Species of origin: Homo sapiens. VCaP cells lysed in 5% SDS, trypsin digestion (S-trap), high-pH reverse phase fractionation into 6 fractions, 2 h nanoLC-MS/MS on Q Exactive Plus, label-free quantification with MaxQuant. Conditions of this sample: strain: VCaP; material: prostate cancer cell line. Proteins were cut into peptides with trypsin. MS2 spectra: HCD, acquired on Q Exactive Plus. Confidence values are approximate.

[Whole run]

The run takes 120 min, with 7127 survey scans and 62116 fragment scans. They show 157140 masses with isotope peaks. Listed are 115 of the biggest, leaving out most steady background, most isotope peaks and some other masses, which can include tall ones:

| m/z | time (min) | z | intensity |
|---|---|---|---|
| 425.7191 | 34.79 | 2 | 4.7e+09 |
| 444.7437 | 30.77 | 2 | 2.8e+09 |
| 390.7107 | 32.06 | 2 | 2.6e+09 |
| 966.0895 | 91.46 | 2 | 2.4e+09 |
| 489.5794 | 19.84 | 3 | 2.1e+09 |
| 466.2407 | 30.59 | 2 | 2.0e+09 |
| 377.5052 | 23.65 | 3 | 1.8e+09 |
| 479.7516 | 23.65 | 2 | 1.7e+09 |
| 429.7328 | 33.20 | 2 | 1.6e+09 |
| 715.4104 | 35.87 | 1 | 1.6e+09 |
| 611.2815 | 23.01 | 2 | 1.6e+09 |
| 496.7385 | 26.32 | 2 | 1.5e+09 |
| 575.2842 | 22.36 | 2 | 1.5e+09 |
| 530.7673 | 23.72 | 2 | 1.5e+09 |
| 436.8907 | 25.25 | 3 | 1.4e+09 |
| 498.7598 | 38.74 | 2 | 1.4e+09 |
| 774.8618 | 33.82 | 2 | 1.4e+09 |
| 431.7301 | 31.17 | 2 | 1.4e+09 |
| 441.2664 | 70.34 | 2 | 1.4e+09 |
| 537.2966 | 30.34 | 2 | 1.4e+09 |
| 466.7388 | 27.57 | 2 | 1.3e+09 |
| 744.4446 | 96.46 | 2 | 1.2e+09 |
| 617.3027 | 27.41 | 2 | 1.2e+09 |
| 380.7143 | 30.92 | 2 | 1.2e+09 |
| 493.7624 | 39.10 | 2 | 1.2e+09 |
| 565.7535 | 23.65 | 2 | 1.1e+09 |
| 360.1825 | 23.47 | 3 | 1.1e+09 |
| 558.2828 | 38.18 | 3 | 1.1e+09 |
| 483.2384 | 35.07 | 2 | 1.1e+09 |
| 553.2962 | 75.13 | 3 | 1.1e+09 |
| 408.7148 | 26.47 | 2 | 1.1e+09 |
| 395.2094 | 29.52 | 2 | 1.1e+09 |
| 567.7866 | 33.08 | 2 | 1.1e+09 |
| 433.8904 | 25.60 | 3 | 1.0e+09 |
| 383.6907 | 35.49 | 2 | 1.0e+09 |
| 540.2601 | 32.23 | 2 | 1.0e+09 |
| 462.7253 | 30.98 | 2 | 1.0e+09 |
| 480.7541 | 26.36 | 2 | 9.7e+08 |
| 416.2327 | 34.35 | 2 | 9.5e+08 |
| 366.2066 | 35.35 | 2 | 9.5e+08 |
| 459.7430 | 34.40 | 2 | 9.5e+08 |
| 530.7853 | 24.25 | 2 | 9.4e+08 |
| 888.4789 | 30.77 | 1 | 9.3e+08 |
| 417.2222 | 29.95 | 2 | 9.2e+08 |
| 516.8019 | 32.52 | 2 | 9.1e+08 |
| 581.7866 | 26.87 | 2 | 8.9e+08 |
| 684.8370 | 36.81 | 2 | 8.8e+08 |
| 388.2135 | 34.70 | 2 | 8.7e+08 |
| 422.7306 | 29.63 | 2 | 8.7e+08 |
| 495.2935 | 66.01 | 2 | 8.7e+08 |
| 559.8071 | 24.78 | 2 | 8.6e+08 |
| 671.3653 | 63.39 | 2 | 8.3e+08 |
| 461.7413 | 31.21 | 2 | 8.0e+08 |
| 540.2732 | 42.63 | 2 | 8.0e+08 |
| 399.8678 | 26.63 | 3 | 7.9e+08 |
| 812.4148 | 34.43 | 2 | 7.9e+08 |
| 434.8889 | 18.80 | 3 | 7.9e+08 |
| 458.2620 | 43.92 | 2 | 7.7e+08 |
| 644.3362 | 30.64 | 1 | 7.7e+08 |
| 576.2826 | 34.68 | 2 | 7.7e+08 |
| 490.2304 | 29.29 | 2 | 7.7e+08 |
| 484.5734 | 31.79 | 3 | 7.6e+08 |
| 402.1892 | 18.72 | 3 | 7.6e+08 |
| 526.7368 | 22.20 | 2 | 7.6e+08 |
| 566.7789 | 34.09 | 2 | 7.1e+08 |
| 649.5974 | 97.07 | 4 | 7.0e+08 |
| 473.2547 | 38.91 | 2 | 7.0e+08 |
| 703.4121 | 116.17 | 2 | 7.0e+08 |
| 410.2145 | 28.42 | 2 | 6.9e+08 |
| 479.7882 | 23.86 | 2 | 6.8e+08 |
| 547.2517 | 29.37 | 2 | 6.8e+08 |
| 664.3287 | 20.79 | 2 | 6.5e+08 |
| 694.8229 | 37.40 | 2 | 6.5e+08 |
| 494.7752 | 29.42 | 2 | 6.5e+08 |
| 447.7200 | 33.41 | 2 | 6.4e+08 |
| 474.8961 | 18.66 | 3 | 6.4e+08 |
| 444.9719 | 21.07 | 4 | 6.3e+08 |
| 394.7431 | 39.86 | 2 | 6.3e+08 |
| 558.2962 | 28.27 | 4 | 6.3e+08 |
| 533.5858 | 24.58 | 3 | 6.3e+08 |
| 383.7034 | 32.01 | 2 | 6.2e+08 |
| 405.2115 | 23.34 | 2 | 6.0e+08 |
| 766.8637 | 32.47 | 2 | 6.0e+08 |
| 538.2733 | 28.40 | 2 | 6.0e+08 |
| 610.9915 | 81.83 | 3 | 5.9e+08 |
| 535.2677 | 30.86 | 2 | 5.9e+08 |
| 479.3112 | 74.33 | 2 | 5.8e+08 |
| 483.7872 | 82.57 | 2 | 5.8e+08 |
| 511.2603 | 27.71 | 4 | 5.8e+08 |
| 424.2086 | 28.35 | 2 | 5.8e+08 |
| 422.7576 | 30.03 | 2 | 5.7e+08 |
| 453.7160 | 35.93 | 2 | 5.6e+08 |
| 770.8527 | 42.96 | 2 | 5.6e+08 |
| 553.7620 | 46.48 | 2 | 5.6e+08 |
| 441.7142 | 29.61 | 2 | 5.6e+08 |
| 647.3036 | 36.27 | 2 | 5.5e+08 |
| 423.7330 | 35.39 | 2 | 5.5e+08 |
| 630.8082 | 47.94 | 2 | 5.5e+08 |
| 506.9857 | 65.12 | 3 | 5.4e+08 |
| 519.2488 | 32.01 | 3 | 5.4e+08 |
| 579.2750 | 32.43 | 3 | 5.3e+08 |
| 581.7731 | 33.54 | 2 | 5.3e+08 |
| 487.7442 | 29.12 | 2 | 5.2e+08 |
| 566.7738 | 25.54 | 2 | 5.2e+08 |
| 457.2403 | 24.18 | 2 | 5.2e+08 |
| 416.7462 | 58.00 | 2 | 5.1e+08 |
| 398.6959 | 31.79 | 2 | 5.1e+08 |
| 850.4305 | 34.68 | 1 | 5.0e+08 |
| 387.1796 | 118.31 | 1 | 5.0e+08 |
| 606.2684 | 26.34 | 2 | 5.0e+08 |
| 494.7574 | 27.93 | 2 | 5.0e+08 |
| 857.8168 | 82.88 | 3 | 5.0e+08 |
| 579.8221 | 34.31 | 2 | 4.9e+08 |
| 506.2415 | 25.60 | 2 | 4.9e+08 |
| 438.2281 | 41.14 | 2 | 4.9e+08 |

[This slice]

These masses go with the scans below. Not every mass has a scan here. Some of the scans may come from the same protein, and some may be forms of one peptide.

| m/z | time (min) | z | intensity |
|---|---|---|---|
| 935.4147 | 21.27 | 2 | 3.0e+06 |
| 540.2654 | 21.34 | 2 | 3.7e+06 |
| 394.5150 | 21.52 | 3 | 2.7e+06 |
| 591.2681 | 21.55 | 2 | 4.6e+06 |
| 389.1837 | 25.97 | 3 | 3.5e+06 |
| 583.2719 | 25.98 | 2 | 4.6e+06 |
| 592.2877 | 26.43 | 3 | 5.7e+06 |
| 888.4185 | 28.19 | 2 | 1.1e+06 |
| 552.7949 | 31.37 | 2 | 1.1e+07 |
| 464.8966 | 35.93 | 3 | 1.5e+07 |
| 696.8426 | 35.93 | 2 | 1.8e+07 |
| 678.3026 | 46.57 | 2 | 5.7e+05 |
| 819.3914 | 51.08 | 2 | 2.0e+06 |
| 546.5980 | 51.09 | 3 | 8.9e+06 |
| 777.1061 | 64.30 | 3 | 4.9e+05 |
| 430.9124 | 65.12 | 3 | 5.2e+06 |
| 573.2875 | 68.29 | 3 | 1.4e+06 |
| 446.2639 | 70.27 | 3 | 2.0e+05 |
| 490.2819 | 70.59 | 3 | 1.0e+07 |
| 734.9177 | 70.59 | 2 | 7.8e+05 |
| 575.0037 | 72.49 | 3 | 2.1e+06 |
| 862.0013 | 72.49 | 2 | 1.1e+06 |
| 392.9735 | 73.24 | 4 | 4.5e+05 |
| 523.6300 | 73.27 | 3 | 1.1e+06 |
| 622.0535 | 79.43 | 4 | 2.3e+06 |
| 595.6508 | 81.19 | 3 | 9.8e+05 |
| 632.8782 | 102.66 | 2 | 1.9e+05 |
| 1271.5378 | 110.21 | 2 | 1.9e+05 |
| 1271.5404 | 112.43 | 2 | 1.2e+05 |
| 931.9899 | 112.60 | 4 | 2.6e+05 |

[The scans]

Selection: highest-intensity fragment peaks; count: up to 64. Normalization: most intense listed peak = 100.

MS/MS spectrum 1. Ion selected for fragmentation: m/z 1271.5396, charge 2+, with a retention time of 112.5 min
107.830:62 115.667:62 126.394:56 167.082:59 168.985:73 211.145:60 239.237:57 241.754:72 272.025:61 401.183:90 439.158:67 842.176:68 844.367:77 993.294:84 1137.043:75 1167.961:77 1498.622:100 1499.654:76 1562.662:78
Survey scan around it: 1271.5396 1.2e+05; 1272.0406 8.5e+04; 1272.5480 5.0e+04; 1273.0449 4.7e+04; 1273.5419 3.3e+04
Call: EGGSGSPSFSSPMDIFDM(ox)FFGGGGR (60%)
Annotated peaks: y8 at 844.367, y14 at 1562.662

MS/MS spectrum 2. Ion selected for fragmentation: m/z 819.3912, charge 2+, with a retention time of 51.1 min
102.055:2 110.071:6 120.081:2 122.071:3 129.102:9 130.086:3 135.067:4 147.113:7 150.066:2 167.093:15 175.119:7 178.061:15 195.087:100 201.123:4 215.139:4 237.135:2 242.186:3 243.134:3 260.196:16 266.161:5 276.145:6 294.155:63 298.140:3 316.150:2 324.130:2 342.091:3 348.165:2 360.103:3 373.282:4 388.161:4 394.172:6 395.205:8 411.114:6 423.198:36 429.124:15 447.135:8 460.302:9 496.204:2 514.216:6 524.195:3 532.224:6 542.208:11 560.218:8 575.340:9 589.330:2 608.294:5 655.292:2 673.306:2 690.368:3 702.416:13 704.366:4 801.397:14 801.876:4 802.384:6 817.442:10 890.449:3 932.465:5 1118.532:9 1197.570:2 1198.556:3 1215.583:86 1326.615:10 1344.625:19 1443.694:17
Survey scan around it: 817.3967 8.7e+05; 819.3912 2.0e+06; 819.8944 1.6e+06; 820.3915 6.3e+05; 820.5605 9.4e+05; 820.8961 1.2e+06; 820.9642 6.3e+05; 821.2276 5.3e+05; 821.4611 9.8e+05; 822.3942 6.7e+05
Call: GHVEPGEDDLETALR (99%)
Annotated peaks: y1 at 175.119, y5 at 589.330, y6 at 702.416, y7 at 817.442, y8 at 932.465, y10 at 1118.532, y11 at 1215.583, y11++ at 608.294, y12 at 1344.625, y13 at 1443.694, b2 at 195.087, b3 at 294.155, b4 at 423.198, y11-H2O at 1197.570, y11-NH3 at 1198.556, y12-H2O at 1326.615, b3-H2O at 276.145, a2 at 167.093, a3 at 266.161, a4 at 395.205, internal LE-CO at 215.139, internal HV at 237.135, internal LE at 243.134, internal EDD-H2O at 342.091, internal EDD at 360.103, immonium E at 102.055, immonium H at 110.071

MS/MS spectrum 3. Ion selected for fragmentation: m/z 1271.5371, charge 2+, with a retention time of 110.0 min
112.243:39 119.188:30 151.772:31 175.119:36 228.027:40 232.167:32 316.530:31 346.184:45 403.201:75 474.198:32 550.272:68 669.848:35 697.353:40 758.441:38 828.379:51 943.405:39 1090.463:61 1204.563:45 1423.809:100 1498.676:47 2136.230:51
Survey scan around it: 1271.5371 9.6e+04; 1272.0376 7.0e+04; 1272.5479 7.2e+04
Call: EGGSGSPSFSSPM(ox)DIFDMFFGGGGR (90%)
Annotated peaks: y1 at 175.119, y4 at 346.184, y5 at 403.201, y6 at 550.272, y8 at 828.379, y9 at 943.405, y10 at 1090.463, y14-CH4SO at 1498.676

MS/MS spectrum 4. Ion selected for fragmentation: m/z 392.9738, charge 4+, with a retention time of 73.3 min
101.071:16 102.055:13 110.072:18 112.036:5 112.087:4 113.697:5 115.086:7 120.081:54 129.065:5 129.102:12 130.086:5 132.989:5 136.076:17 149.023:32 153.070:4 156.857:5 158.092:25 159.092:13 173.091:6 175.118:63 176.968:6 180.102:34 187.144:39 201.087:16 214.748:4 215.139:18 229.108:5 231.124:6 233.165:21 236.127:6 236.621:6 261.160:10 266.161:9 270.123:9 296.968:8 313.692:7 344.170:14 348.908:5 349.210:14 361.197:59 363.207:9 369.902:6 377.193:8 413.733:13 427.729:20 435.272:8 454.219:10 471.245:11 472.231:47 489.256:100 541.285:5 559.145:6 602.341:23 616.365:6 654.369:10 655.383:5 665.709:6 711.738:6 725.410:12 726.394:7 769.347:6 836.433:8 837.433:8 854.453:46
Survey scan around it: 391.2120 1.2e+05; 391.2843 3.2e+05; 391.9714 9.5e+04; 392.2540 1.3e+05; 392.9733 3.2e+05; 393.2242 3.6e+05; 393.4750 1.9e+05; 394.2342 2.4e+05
Call: KHQFLAEILQWR (99%)
Annotated peaks: y1 at 175.118, y2 at 361.197, y3 at 489.256, y4 at 602.341, b2 at 266.161, b4 at 541.285, b5 at 654.369, b6 at 725.410, b6++ at 363.207, b7 at 854.453, b7++ at 427.729, y1-NH3 at 158.092, y2-NH3 at 344.170, y3-H2O at 471.245, y3-NH3 at 472.231, y3-NH3++ at 236.621, y6-H2O++ at 413.733, b3-NH3 at 377.193, b7-H2O at 836.433, b7-NH3 at 837.433, internal AE-CO at 173.091, internal AE at 201.087, internal FL-CO at 233.165, internal FL at 261.160, immonium Q at 101.071, immonium E at 102.055, immonium H at 110.072, immonium R-NH3 at 112.087, immonium F at 120.081, immonium W at 159.092

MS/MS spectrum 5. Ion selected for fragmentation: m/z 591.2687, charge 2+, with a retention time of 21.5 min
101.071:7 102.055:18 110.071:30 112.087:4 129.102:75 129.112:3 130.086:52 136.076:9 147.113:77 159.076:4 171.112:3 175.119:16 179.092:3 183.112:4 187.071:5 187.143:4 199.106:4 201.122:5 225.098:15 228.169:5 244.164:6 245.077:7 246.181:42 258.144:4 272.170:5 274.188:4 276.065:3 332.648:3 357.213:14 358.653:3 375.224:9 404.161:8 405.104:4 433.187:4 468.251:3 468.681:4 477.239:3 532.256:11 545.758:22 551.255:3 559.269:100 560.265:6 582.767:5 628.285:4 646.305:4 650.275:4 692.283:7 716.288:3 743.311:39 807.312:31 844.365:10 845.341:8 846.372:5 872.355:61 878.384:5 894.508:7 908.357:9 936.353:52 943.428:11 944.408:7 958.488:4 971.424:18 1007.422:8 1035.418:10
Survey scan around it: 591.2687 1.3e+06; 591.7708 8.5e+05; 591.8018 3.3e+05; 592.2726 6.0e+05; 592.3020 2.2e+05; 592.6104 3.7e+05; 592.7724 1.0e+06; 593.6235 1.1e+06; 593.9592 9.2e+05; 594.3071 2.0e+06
Call: M(ox)REVC(cam)DEVK (99%)
Annotated peaks: y1 at 147.113, y2 at 246.181, y3 at 375.224, y5 at 650.275, y7 at 878.384, b3 at 433.187, b4 at 532.256, b5 at 692.283, b6 at 807.312, b6++ at 404.161, b7 at 936.353, b7++ at 468.681, b8 at 1035.418, y1-H2O at 129.102, y1-NH3 at 130.086, y2-H2O at 228.169, y3-H2O at 357.213, b5-CH4SO at 628.285, b6-CH4SO at 743.311, b7-CH4SO at 872.355, b8-CH4SO at 971.424, a7 at 908.357, a8 at 1007.422, precursor-CH4SO++ at 559.269, internal C(cam)DE at 405.104, immonium E at 102.055, immonium R-NH3 at 112.087, immonium R at 129.112

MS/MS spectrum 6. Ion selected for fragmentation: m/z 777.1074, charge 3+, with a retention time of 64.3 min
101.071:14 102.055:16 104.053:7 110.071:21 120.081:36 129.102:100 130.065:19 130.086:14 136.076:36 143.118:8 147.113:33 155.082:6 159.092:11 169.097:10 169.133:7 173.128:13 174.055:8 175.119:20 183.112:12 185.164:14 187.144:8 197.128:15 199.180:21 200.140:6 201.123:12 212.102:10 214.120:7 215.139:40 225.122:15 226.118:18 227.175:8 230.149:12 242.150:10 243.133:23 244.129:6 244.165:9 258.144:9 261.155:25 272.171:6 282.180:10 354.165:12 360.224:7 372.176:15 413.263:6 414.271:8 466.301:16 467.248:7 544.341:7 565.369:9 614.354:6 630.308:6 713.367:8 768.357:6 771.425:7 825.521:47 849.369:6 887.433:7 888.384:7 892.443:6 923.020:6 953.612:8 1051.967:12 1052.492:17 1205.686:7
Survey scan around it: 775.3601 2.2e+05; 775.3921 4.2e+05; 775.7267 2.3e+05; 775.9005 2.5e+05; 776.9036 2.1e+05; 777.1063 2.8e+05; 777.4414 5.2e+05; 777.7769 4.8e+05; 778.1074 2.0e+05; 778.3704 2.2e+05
Call: ELELYKEELQTKPALLAVNK (90%)
Annotated peaks: y1 at 147.113, y2 at 261.155, y3 at 360.224, y5 at 544.341, y8 at 825.521, y8++ at 413.263, y9 at 953.612, y16++ at 923.020, b2 at 243.133, b3 at 372.176, y1-H2O at 129.102, y1-NH3 at 130.086, y2-NH3 at 244.129, b2-H2O at 225.122, b3-H2O at 354.165, b4-H2O at 467.248, b5-H2O at 630.308, a1 at 102.055, a2 at 215.139, precursor-NH3+++ at 771.425, internal PAL at 282.180, internal PALLA at 466.301, internal PALLAV at 565.369, immonium Q at 101.071, immonium Y at 136.076

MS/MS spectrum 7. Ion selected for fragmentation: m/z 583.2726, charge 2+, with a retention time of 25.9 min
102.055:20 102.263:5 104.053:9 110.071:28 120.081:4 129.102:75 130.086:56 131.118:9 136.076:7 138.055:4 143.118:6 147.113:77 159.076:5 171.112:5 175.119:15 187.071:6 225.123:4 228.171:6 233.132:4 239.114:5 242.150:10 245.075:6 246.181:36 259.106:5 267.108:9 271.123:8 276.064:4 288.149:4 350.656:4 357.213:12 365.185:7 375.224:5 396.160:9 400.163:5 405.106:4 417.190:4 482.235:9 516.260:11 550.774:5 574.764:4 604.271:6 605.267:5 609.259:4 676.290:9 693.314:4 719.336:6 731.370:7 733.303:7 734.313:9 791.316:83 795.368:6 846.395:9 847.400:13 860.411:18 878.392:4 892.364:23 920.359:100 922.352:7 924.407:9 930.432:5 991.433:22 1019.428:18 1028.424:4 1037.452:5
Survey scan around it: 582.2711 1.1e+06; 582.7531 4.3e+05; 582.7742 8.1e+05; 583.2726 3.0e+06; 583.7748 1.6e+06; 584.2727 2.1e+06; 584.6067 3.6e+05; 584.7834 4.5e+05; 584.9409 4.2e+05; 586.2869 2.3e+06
Compared with scan 5, the neutral mass is about 15.99 Da lighter. Recurring here: that scan's y1, y2, y3 and y7. Shifted by that mass, divided by the ion's charge: that scan's b3 to 417.190, b4 to 516.260, b5 to 676.290, b6 to 791.316, b6++ to 396.160.
Call: MREVC(cam)DEVK (99%)
Annotated peaks: y1 at 147.113, y2 at 246.181, y3 at 375.224, y7 at 878.392, b2 at 288.149, b3 at 417.190, b4 at 516.260, b5 at 676.290, b6 at 791.316, b6++ at 396.160, b7 at 920.359, b8 at 1019.428, y1-H2O at 129.102, y1-NH3 at 130.086, y2-H2O at 228.171, y3-H2O at 357.213, b2-NH3 at 271.123, b3-NH3 at 400.163, a7 at 892.364, a8 at 991.433, internal DE at 245.075, internal C(cam)D at 276.064, internal C(cam)DE at 405.106, immonium E at 102.055, immonium M at 104.053

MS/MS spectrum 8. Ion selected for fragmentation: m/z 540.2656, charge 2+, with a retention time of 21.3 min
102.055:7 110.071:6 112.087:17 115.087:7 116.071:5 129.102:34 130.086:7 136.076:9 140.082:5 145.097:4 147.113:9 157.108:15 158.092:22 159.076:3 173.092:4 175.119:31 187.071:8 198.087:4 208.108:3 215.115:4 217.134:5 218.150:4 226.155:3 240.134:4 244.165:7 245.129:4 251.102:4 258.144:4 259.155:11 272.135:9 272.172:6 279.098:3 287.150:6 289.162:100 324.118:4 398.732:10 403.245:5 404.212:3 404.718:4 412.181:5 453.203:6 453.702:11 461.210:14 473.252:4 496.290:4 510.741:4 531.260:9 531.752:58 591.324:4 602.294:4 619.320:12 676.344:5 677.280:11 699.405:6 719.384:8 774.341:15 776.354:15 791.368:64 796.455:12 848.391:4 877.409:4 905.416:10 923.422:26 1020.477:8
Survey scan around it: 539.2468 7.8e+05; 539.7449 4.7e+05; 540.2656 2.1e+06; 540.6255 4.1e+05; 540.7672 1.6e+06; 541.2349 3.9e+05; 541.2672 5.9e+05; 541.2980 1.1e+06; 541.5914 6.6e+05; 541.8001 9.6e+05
Call: RFVSEGDGGR (99%)
Annotated peaks: y1 at 175.119, y3 at 289.162, y5 at 461.210, y7 at 677.280, y8 at 776.354, y9 at 923.422, b3 at 403.245, b5 at 619.320, b6 at 676.344, b7 at 791.368, b8 at 848.391, b9 at 905.416, y1-H2O at 157.108, y1-NH3 at 158.092, y2-NH3 at 215.115, y3-NH3 at 272.135, y9-NH3++ at 453.702, b2-NH3 at 287.150, b4-NH3 at 473.252, b5-NH3 at 602.294, b7-NH3 at 774.341, a5 at 591.324, precursor-H2O++ at 531.260, precursor-NH3++ at 531.752, internal EG-CO at 159.076, internal EG at 187.071, immonium E at 102.055, immonium R-NH3 at 112.087

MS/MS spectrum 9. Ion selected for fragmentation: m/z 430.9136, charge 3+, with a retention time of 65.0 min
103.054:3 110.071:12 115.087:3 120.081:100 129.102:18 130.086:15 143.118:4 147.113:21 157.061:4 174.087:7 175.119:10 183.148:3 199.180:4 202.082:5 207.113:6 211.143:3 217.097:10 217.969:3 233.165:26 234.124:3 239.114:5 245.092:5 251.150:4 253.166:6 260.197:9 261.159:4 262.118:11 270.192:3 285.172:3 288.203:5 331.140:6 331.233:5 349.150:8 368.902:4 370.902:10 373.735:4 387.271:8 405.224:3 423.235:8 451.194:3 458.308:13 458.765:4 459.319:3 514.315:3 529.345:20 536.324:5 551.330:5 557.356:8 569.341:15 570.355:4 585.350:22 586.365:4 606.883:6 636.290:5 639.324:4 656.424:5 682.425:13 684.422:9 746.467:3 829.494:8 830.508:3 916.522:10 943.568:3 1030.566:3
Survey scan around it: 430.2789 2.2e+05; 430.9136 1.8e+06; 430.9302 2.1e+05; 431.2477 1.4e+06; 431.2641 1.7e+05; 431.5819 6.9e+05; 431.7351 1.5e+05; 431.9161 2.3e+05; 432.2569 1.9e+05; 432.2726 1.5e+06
Call: IFNSFLHTALK (99%)
Annotated peaks: y1 at 147.113, y2 at 260.197, y3 at 331.233, y5 at 569.341, y5++ at 285.172, y6 at 682.425, y7 at 829.494, y8 at 916.522, y8++ at 458.765, y9 at 1030.566, b2 at 261.159, y1-H2O at 129.102, y1-NH3 at 130.086, y5-H2O at 551.330, a2 at 233.165, internal NS-CO at 174.087, internal NS at 202.082, internal FN-CO at 234.124, internal HT at 239.114, internal LH at 251.150, internal FN at 262.118, internal FNS-H2O at 331.140, internal FNS at 349.150, internal LHTA at 423.235, immonium H at 110.071, immonium F at 120.081

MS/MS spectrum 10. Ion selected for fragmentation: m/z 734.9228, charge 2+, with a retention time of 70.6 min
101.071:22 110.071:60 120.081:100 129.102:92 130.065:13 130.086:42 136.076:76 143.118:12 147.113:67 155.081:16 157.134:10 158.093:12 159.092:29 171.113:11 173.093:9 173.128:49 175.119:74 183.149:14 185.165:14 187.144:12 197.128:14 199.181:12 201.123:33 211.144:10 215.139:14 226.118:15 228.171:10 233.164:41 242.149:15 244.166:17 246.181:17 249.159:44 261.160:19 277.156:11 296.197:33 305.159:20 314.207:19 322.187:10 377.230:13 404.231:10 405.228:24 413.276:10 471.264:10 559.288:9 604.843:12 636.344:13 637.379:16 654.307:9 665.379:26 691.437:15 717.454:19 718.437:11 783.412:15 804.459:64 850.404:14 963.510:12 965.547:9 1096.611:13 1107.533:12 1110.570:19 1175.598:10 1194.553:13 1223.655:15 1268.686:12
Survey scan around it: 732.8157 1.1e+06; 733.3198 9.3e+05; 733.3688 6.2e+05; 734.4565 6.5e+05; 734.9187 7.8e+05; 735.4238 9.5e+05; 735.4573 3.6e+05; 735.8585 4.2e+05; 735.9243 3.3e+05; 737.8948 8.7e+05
Call: FLGPLHPSFNLVK (99%)
Annotated peaks: y1 at 147.113, y2 at 246.181, y7 at 804.459, y8++ at 471.264, y11++ at 604.843, b2 at 261.160, b6 at 665.379, b10 at 1110.570, b11 at 1223.655, y1-H2O at 129.102, y1-NH3 at 130.086, y2-H2O at 228.171, a2 at 233.164, a6 at 637.379, internal PSFNL at 559.288, immonium H at 110.071, immonium F at 120.081

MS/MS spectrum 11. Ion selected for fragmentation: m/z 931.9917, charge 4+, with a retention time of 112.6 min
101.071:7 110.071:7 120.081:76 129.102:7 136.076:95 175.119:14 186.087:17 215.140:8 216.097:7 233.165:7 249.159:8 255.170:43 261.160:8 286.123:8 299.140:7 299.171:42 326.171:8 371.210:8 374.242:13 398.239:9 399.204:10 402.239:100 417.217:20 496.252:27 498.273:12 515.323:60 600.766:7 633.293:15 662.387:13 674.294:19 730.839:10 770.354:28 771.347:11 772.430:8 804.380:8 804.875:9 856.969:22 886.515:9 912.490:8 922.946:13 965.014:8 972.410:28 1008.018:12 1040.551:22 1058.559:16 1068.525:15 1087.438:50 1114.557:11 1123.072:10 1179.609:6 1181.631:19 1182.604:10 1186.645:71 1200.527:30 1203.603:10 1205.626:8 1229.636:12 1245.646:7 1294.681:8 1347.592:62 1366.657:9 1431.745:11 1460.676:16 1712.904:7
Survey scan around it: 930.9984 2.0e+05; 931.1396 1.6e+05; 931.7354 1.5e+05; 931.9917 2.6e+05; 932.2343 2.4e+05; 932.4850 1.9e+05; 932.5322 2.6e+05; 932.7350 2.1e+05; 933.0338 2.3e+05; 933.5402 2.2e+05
Call: GPMLVNTLVDYYLETSSQPALHILTTLQEPHDK at M+1 (90%)
Annotated peaks: y4 at 496.252, y9 at 1068.525, y10 at 1181.631, y11 at 1294.681, y12 at 1431.745, y15 at 1712.904, y15++ at 856.969, y18++ at 1008.018, y19++ at 1058.559, y20++ at 1123.072, y21++ at 1179.609, b3 at 286.123, b4 at 399.204, b5 at 498.273, b10 at 1040.551, b11 at 1203.603, b12 at 1366.657, y1-H2O at 129.102, y16-NH3++ at 912.490, y20-NH3++ at 1114.557, a4 at 371.210, immonium Q at 101.071, immonium H at 110.071, immonium Y at 136.076

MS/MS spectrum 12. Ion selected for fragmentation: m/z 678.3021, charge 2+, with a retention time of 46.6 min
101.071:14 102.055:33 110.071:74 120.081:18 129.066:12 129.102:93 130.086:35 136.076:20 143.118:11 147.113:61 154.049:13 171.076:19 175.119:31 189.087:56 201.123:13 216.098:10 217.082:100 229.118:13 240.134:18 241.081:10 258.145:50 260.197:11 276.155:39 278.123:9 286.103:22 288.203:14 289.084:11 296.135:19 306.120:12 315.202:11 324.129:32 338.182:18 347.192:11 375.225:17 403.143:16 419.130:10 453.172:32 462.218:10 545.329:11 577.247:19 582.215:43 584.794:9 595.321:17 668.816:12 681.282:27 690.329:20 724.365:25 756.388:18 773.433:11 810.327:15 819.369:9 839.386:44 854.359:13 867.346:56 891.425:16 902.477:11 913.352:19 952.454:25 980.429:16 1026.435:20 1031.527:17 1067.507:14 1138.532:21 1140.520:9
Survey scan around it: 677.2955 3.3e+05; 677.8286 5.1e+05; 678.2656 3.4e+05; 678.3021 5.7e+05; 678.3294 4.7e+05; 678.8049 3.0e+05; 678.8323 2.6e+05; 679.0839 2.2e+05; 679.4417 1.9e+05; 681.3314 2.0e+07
Call: SEILDESEDYR (98%)
Annotated peaks: y1 at 175.119, y2 at 338.182, y7 at 913.352, y8 at 1026.435, b2 at 217.082, a2 at 189.087, immonium E at 102.055, immonium Y at 136.076

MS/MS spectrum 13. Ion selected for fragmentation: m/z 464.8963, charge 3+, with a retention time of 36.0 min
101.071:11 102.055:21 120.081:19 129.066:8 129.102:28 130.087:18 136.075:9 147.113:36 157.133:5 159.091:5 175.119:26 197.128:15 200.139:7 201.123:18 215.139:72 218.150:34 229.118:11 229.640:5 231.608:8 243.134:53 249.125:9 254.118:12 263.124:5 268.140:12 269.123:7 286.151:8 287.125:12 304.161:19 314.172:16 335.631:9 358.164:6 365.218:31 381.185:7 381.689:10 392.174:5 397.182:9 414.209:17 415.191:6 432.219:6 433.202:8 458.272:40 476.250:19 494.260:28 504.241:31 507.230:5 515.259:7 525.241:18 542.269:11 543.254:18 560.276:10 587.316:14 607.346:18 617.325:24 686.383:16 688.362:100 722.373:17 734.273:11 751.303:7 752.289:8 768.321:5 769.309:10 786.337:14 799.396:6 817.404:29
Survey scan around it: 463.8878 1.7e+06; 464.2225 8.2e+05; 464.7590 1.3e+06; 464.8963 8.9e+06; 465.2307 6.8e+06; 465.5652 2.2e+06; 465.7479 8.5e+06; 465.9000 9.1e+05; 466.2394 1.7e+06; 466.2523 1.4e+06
Call: EREQQDLEFAK (99%)
Annotated peaks: y1 at 147.113, y2 at 218.150, y3 at 365.218, y4 at 494.260, y5 at 607.346, y6 at 722.373, b2 at 286.151, b3 at 415.191, b4 at 543.254, b6 at 786.337, y1-H2O at 129.102, y1-NH3 at 130.087, y2-H2O at 200.139, y2-NH3 at 201.123, y4-H2O at 476.250, b2-H2O at 268.140, b2-NH3 at 269.123, b3-H2O at 397.182, b4-H2O at 525.241, b4-H2O++ at 263.124, b6-H2O at 768.321, b6-NH3 at 769.309, a1 at 102.055, a4 at 515.259, internal REQ at 414.209, internal REQQ at 542.269, immonium Q at 101.071, immonium F at 120.081
Apparently also in the isolation window: LEALAEER, charge 2, m/z 465.75; its peaks: y1 at 175.119, b2 at 243.134, y2 at 304.161, b3 at 314.172, y3 at 433.202, y4 at 504.241, y5 at 617.325, y6 at 688.362, y7 at 817.404

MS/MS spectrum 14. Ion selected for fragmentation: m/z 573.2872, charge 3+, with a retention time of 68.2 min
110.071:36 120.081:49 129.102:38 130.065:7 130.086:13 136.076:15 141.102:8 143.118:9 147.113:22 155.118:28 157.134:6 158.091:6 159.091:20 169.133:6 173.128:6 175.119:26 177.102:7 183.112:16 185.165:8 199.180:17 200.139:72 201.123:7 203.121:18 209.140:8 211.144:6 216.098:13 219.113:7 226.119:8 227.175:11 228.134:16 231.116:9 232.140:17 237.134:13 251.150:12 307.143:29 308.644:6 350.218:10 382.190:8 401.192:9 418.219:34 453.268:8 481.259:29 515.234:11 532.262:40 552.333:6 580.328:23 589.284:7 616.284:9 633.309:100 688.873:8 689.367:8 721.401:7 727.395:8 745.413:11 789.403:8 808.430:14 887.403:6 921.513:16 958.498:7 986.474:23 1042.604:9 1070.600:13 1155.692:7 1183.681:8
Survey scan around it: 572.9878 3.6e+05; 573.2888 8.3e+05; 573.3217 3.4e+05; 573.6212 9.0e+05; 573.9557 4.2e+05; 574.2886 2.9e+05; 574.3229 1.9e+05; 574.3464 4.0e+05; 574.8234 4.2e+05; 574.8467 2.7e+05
Call: VMIHVFSDGVTNWGR (99%)
Annotated peaks: y1 at 175.119, y2 at 232.140, y3 at 418.219, y4 at 532.262, y5 at 633.309, y7 at 789.403, b2 at 231.116, b4 at 481.259, b5 at 580.328, b6 at 727.395, b9 at 986.474, y1-NH3 at 158.091, y3-NH3 at 401.192, y4-NH3 at 515.234, y5-NH3 at 616.284, y5-NH3++ at 308.644, y8-NH3 at 887.403, a2 at 203.121, a5 at 552.333, internal VT-CO at 173.128, internal VT-H2O at 183.112, internal VT at 201.123, internal HV-CO at 209.140, internal TN at 216.098, internal HV at 237.134, internal IH at 251.150, internal IHV at 350.218, internal MIH at 382.190, immonium H at 110.071, immonium F at 120.081, immonium W at 159.091

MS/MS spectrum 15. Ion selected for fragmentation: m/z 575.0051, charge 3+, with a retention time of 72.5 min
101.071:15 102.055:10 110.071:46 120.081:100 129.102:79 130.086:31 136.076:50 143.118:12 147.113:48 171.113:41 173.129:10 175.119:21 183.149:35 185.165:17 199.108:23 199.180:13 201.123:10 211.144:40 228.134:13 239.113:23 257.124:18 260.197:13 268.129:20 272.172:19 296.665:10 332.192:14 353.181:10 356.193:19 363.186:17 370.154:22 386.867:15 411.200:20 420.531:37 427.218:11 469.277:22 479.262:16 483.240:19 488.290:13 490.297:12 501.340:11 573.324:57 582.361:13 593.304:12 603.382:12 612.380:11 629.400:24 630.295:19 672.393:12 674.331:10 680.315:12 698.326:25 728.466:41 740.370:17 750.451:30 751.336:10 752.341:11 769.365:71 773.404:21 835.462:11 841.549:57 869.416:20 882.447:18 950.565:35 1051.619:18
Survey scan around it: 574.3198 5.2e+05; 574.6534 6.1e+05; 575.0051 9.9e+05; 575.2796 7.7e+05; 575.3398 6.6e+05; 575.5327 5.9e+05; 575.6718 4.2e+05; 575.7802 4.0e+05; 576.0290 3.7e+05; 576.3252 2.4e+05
Call: THMLTNAILVQQIIK (99%)
Annotated peaks: y1 at 147.113, y2 at 260.197, y4 at 501.340, y5 at 629.400, y6 at 728.466, y7 at 841.549, b2 at 239.113, b3 at 370.154, b4 at 483.240, b6 at 698.326, b7 at 769.365, b8 at 882.447, y1-H2O at 129.102, y1-NH3 at 130.086, b6-H2O at 680.315, b7-NH3 at 752.341, internal VQQ at 356.193, internal LVQQ at 469.277, immonium Q at 101.071, immonium H at 110.071

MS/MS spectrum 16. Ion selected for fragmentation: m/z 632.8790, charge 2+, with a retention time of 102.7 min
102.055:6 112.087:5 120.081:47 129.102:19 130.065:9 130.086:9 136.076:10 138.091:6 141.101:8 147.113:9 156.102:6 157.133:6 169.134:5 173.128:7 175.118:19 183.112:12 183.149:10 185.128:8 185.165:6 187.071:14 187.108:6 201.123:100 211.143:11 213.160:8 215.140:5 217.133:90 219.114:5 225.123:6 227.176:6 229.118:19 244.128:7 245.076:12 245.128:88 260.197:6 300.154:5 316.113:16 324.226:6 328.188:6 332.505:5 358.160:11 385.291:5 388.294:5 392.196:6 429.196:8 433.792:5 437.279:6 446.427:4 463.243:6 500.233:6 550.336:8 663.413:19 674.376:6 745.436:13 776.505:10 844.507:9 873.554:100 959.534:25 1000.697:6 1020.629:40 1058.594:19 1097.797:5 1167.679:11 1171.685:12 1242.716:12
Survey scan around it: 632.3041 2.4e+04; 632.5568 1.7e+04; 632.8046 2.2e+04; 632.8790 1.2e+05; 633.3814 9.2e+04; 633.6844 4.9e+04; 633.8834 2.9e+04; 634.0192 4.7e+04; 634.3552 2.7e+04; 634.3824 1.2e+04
Call: PFFPILYVIR (99%)
Annotated peaks: y1 at 175.118, y4 at 550.336, y5 at 663.413, y6 at 776.505, y7 at 873.554, y7++ at 437.279, y8 at 1020.629, y9 at 1167.679, b2 at 245.128, b3 at 392.196, b8-H2O at 959.534, a2 at 217.133, internal PI-CO at 183.149, internal VI-CO at 185.165, internal PI at 211.143, internal VI at 213.160, internal IL at 227.176, internal PIL at 324.226, immonium R-NH3 at 112.087, immonium F at 120.081, immonium Y at 136.076

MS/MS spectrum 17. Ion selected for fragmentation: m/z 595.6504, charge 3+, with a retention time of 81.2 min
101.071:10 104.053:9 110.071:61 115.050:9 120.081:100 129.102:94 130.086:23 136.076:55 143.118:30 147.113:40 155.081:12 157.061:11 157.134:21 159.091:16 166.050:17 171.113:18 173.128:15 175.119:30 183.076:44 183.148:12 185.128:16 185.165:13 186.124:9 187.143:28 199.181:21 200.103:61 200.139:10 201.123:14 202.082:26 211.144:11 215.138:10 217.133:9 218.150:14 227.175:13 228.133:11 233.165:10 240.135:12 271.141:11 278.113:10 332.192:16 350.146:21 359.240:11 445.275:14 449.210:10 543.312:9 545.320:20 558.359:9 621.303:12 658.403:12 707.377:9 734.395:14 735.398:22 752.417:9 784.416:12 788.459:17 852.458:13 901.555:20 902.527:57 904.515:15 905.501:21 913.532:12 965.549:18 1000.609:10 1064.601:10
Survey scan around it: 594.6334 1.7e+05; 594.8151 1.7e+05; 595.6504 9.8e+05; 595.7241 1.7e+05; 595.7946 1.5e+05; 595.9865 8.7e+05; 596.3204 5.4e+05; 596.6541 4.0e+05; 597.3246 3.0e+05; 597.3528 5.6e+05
Call: AQATPDHVLFM(ox)LLNAK (99%)
Annotated peaks: y1 at 147.113, y2 at 218.150, y3 at 332.192, y4 at 445.275, y5 at 558.359, y7 at 852.458, y8 at 965.549, y9 at 1064.601, y12++ at 707.377, b2 at 200.103, b3 at 271.141, y1-H2O at 129.102, y1-NH3 at 130.086, y2-H2O at 200.139, y2-NH3 at 201.123, y8-CH4SO at 901.555, b2-NH3 at 183.076, internal PDH at 350.146, immonium Q at 101.071, immonium M at 104.053, immonium H at 110.071, immonium F at 120.081

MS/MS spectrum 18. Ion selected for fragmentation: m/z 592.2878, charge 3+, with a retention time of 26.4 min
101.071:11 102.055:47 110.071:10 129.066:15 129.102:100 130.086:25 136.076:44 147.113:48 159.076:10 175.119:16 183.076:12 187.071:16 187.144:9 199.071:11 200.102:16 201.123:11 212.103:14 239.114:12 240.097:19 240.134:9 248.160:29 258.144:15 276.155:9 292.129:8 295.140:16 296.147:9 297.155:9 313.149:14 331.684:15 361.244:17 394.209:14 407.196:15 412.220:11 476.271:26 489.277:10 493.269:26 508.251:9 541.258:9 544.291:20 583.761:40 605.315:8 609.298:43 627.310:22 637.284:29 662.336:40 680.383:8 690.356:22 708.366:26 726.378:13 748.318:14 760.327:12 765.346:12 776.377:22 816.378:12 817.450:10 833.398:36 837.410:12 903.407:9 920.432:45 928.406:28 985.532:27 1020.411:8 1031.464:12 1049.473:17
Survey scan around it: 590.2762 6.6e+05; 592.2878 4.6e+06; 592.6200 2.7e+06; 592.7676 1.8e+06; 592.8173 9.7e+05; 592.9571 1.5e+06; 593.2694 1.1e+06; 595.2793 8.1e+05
Call: EGKPGGTVESGNGEDLTK (99%)
Annotated peaks: y1 at 147.113, y2 at 248.160, y3 at 361.244, y4 at 476.271, y5 at 605.315, y6 at 662.336, y7 at 776.377, y8 at 833.398, y9 at 920.432, y10 at 1049.473, b2 at 187.071, b4 at 412.220, b7 at 627.310, b8 at 726.378, y1-H2O at 129.102, y1-NH3 at 130.086, y8-NH3 at 816.378, y9-NH3 at 903.407, y10-H2O at 1031.464, b3-H2O at 297.155, b4-H2O at 394.209, b6-H2O at 508.251, b7-H2O at 609.298, b8-H2O at 708.366, b9-H2O at 837.410, a1 at 102.055, a2 at 159.076, internal TV at 201.123, internal PGG at 212.103, internal GTV-H2O at 240.134, internal GTV at 258.144, internal PGGT at 313.149, internal PGGTVE at 541.258

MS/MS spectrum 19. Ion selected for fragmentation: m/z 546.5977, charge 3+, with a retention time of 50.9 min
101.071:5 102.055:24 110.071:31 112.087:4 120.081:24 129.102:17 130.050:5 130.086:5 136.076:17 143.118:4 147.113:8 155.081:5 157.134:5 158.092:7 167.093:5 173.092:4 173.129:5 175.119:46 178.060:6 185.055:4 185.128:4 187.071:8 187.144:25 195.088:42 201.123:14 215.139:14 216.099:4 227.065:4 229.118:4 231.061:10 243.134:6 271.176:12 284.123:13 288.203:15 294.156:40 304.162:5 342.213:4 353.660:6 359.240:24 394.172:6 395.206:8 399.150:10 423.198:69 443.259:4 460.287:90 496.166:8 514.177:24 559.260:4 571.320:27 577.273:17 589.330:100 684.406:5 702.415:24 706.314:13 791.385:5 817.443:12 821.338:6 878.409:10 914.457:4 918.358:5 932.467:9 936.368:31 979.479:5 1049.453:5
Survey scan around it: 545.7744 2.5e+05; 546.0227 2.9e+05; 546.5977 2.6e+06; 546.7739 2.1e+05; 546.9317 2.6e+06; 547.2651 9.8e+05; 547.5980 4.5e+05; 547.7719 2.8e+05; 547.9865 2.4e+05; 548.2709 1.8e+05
Same neutral mass as scan 2, at another charge and at about the same time. Recurring here: that scan's b2, b3, b4, y1, y5, y6, y7 and y8.
Call: GHVEPGEDDLETALR (99%)
Annotated peaks: y1 at 175.119, y2 at 288.203, y3 at 359.240, y4 at 460.287, y5 at 589.330, y6 at 702.415, y7 at 817.443, y8 at 932.467, b2 at 195.088, b3 at 294.156, b4 at 423.198, b6 at 577.273, b7 at 706.314, b7++ at 353.660, b8 at 821.338, b9 at 936.368, b10 at 1049.453, y1-NH3 at 158.092, y2-NH3 at 271.176, y3-NH3 at 342.213, y4-NH3 at 443.259, y5-H2O at 571.320, y6-H2O at 684.406, y8-H2O at 914.457, b6-H2O at 559.260, b9-H2O at 918.358, a2 at 167.093, a4 at 395.206, internal PG at 155.081, internal AL-CO at 157.134, internal TA at 173.092, internal AL at 185.128, internal GE at 187.071, internal VE-CO at 201.123, internal LE-CO at 215.139, internal VE at 229.118, internal DD at 231.061, internal LE at 243.134, internal EPG at 284.123, internal PGED at 399.150, internal PGEDD at 514.177, immonium E at 102.055, immonium H at 110.071, immonium R-NH3 at 112.087

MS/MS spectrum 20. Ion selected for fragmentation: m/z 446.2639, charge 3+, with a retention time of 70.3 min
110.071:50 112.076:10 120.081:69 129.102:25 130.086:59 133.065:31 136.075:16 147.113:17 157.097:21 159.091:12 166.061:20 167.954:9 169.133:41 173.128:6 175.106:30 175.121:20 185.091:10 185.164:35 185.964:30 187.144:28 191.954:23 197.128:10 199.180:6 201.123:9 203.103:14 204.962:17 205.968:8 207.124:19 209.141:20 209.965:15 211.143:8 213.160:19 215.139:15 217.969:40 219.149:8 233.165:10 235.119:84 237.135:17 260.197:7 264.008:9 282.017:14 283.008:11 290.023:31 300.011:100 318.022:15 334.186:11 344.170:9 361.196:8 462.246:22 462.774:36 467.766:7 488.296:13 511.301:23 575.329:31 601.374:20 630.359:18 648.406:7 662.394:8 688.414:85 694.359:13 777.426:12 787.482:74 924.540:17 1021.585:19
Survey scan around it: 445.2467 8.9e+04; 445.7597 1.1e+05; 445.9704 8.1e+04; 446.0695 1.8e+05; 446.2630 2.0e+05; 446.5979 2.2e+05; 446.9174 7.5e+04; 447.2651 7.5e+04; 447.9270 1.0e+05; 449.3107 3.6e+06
Call: TTIPHVLLTWR (99%)
Annotated peaks: y1 at 175.121, y2 at 361.196, y3 at 462.246, y4 at 575.329, y5 at 688.414, y6 at 787.482, y7 at 924.540, y7++ at 462.774, y8 at 1021.585, y8++ at 511.301, b2 at 203.103, y2-NH3 at 344.170, b2-H2O at 185.091, a2 at 175.106, internal PHV at 334.186, immonium H at 110.071, immonium W at 159.091

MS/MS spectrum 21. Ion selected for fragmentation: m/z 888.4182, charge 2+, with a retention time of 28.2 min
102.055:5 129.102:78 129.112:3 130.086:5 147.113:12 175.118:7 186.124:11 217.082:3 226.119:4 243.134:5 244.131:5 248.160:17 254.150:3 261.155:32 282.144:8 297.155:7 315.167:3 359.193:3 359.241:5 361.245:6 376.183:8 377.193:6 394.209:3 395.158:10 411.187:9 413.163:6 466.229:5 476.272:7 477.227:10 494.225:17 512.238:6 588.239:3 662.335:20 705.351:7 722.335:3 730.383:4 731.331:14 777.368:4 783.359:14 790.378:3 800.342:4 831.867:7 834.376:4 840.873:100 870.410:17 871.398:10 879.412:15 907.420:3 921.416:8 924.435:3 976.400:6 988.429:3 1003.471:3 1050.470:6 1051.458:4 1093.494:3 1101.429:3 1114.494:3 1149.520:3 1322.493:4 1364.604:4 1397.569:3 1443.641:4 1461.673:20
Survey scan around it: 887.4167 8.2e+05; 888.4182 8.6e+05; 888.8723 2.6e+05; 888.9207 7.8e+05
Relative to scan 18, this peptide measures about 0.98 Da heavier. The peaks in common include that scan's y1, y2, y3, y4 and y6. Moved by the same mass: that scan's y7 to 777.368, y8 to 834.376, y9 to 921.416, y10 to 1050.470.
Call: EGKPGGTVESGN(deam)GEDLTK (99%)
Annotated peaks: y1 at 147.113, y2 at 248.160, y3 at 361.245, y4 at 476.272, y6 at 662.335, y7 at 777.368, y8 at 834.376, y9 at 921.416, y10 at 1050.470, y11 at 1149.520, y14 at 1364.604, y15 at 1461.673, y15++ at 731.331, b3 at 315.167, b12 at 1114.494, y1-H2O at 129.102, y1-NH3 at 130.086, y15-H2O at 1443.641, y15-H2O++ at 722.335, b3-H2O at 297.155, b4-H2O at 394.209, b10-H2O at 924.435, b15-H2O at 1397.569, a1 at 102.055, precursor-H2O++ at 879.412

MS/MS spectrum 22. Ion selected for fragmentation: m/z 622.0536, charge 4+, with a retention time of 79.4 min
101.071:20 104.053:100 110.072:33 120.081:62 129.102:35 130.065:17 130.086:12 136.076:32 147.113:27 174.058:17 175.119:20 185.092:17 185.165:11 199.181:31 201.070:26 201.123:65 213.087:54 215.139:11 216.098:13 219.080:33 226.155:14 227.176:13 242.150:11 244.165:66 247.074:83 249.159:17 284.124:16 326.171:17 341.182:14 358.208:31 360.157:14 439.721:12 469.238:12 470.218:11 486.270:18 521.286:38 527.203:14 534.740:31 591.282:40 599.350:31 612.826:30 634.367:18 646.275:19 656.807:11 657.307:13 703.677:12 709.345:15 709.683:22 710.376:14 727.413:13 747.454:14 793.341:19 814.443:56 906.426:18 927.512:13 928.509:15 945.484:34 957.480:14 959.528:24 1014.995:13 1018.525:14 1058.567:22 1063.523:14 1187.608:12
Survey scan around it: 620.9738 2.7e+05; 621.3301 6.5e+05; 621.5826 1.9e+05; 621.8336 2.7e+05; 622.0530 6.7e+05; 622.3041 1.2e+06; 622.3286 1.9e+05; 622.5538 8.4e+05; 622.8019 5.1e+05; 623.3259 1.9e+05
Call: MDLPDAQDKFHELMSQLQNPK (99%)
Annotated peaks: y1 at 147.113, y2 at 244.165, y3 at 358.208, y4 at 486.270, y5 at 599.350, y6 at 727.413, y7 at 814.443, y8 at 945.484, y9 at 1058.567, y10 at 1187.608, y16++ at 957.480, y17++ at 1014.995, y18++ at 1063.523, y18+++ at 709.345, b2 at 247.074, b3 at 360.157, y1-H2O at 129.102, y1-NH3 at 130.086, y2-H2O at 226.155, y3-NH3 at 341.182, y4-NH3 at 469.238, a2 at 219.080, internal PD-CO at 185.092, internal PD at 213.087, internal SQ at 216.098, internal QL at 242.150, internal PDA at 284.124, internal DLP at 326.171, immonium Q at 101.071, immonium M at 104.053, immonium H at 110.072, immonium F at 120.081, y18+++ isotope at 709.683

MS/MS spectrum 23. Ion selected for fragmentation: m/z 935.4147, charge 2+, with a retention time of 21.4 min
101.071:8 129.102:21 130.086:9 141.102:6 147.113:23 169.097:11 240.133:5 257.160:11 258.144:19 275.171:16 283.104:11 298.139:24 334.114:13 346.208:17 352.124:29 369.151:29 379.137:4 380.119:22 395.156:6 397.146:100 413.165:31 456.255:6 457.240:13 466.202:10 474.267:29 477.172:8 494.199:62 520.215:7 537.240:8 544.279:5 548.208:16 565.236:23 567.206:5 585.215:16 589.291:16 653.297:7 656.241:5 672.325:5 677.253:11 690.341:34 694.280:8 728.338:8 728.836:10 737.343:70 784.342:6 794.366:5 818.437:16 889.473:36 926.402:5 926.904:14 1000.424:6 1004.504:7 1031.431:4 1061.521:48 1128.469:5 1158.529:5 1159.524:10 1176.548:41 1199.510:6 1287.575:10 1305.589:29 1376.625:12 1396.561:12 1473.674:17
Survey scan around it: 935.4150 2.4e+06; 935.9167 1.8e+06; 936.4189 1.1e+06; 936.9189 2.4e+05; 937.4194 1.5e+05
Call: EGNNPAEN(-nh3)GDAKTDQAQK (70%)
Annotated peaks: y1 at 147.113, y2 at 275.171, y3 at 346.208, y4 at 474.267, y5 at 589.291, y6 at 690.341, y7 at 818.437, y8 at 889.473, y9 at 1004.504, y10 at 1061.521, y11 at 1158.529, y12 at 1287.575, y14++ at 728.338, b14 at 1396.561, y1-H2O at 129.102, y1-NH3 at 130.086, y2-H2O at 257.160, y2-NH3 at 258.144, y4-H2O at 456.255, y4-NH3 at 457.240, y6-H2O at 672.325, b3-H2O at 283.104, b4-H2O at 397.146, b5-H2O at 494.199, b6-H2O at 565.236, b7-H2O at 694.280, precursor-H2O++ at 926.402, precursor-NH3++ at 926.904, internal PA-CO at 141.102, internal PA at 169.097, internal PAE at 298.139, internal PAEN(-nh3) at 395.156, internal PAEN(-nh3)GD at 567.206, immonium Q at 101.071, y14++ isotope at 728.836

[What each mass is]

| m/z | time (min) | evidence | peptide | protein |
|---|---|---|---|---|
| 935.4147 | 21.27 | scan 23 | EGNNPAEN(-nh3)GDAKTDQAQK (uncertain) | HMGN2, if the peptide is right |
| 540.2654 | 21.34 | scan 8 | RFVSEGDGGR | PDCD4 |
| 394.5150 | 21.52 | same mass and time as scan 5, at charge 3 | M(ox)REVC(cam)DEVK | SHMT2 |
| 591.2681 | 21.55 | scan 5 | M(ox)REVC(cam)DEVK | SHMT2 |
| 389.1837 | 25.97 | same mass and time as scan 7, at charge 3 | MREVC(cam)DEVK | SHMT2 |
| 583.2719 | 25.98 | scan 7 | MREVC(cam)DEVK | SHMT2 |
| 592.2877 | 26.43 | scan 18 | EGKPGGTVESGNGEDLTK | DBR1 |
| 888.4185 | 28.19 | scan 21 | EGKPGGTVESGN(deam)GEDLTK | DBR1 |
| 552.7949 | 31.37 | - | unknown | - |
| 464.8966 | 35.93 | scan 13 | EREQQDLEFAK | PSMD3 |
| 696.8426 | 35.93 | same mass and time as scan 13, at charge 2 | EREQQDLEFAK | PSMD3 |
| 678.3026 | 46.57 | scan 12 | SEILDESEDYR | CNNM3 |
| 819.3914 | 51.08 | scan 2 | GHVEPGEDDLETALR | NUDT2 |
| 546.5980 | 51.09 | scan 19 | GHVEPGEDDLETALR | NUDT2 |
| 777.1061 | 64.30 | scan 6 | ELELYKEELQTKPALLAVNK | GTPBP10 |
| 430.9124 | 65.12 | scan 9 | IFNSFLHTALK | HERC4 |
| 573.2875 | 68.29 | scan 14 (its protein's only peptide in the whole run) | VMIHVFSDGVTNWGR | MCL1 (rests on one peptide) |
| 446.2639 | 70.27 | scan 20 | TTIPHVLLTWR | ARFGEF2 |
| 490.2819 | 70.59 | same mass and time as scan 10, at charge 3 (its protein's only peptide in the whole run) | FLGPLHPSFNLVK | PNPLA2 (rests on one peptide) |
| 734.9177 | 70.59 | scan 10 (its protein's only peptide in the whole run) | FLGPLHPSFNLVK | PNPLA2 (rests on one peptide) |
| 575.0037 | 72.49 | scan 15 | THMLTNAILVQQIIK | TEX10 |
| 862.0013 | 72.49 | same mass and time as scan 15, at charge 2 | THMLTNAILVQQIIK | TEX10 |
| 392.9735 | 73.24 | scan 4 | KHQFLAEILQWR | DIP2B |
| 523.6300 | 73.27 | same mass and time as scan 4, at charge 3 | KHQFLAEILQWR | DIP2B |
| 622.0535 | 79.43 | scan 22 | MDLPDAQDKFHELMSQLQNPK | GTPBP10 |
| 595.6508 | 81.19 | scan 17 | AQATPDHVLFM(ox)LLNAK | DIP2B |
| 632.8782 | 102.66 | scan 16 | PFFPILYVIR | SEC24A |
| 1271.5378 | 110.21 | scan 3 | EGGSGSPSFSSPM(ox)DIFDMFFGGGGR | DNAJA4 |
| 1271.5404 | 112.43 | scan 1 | EGGSGSPSFSSPMDIFDM(ox)FFGGGGR (uncertain) | DNAJA4, if the peptide is right |
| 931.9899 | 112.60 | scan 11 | GPMLVNTLVDYYLETSSQPALHILTTLQEPHDK at M+1 | TSC1 |

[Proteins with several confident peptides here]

- Scans 4 and 17: 2 peptides of Disco-interacting protein 2 homolog B (DIP2B, Q9P265). These scans cover residues 987-1014 of its 1576 residues.
- Scans 6 and 22: 2 peptides of GTP-binding protein 10 (GTPBP10, A4D1E9). These scans cover residues 260-300 of its 387 residues.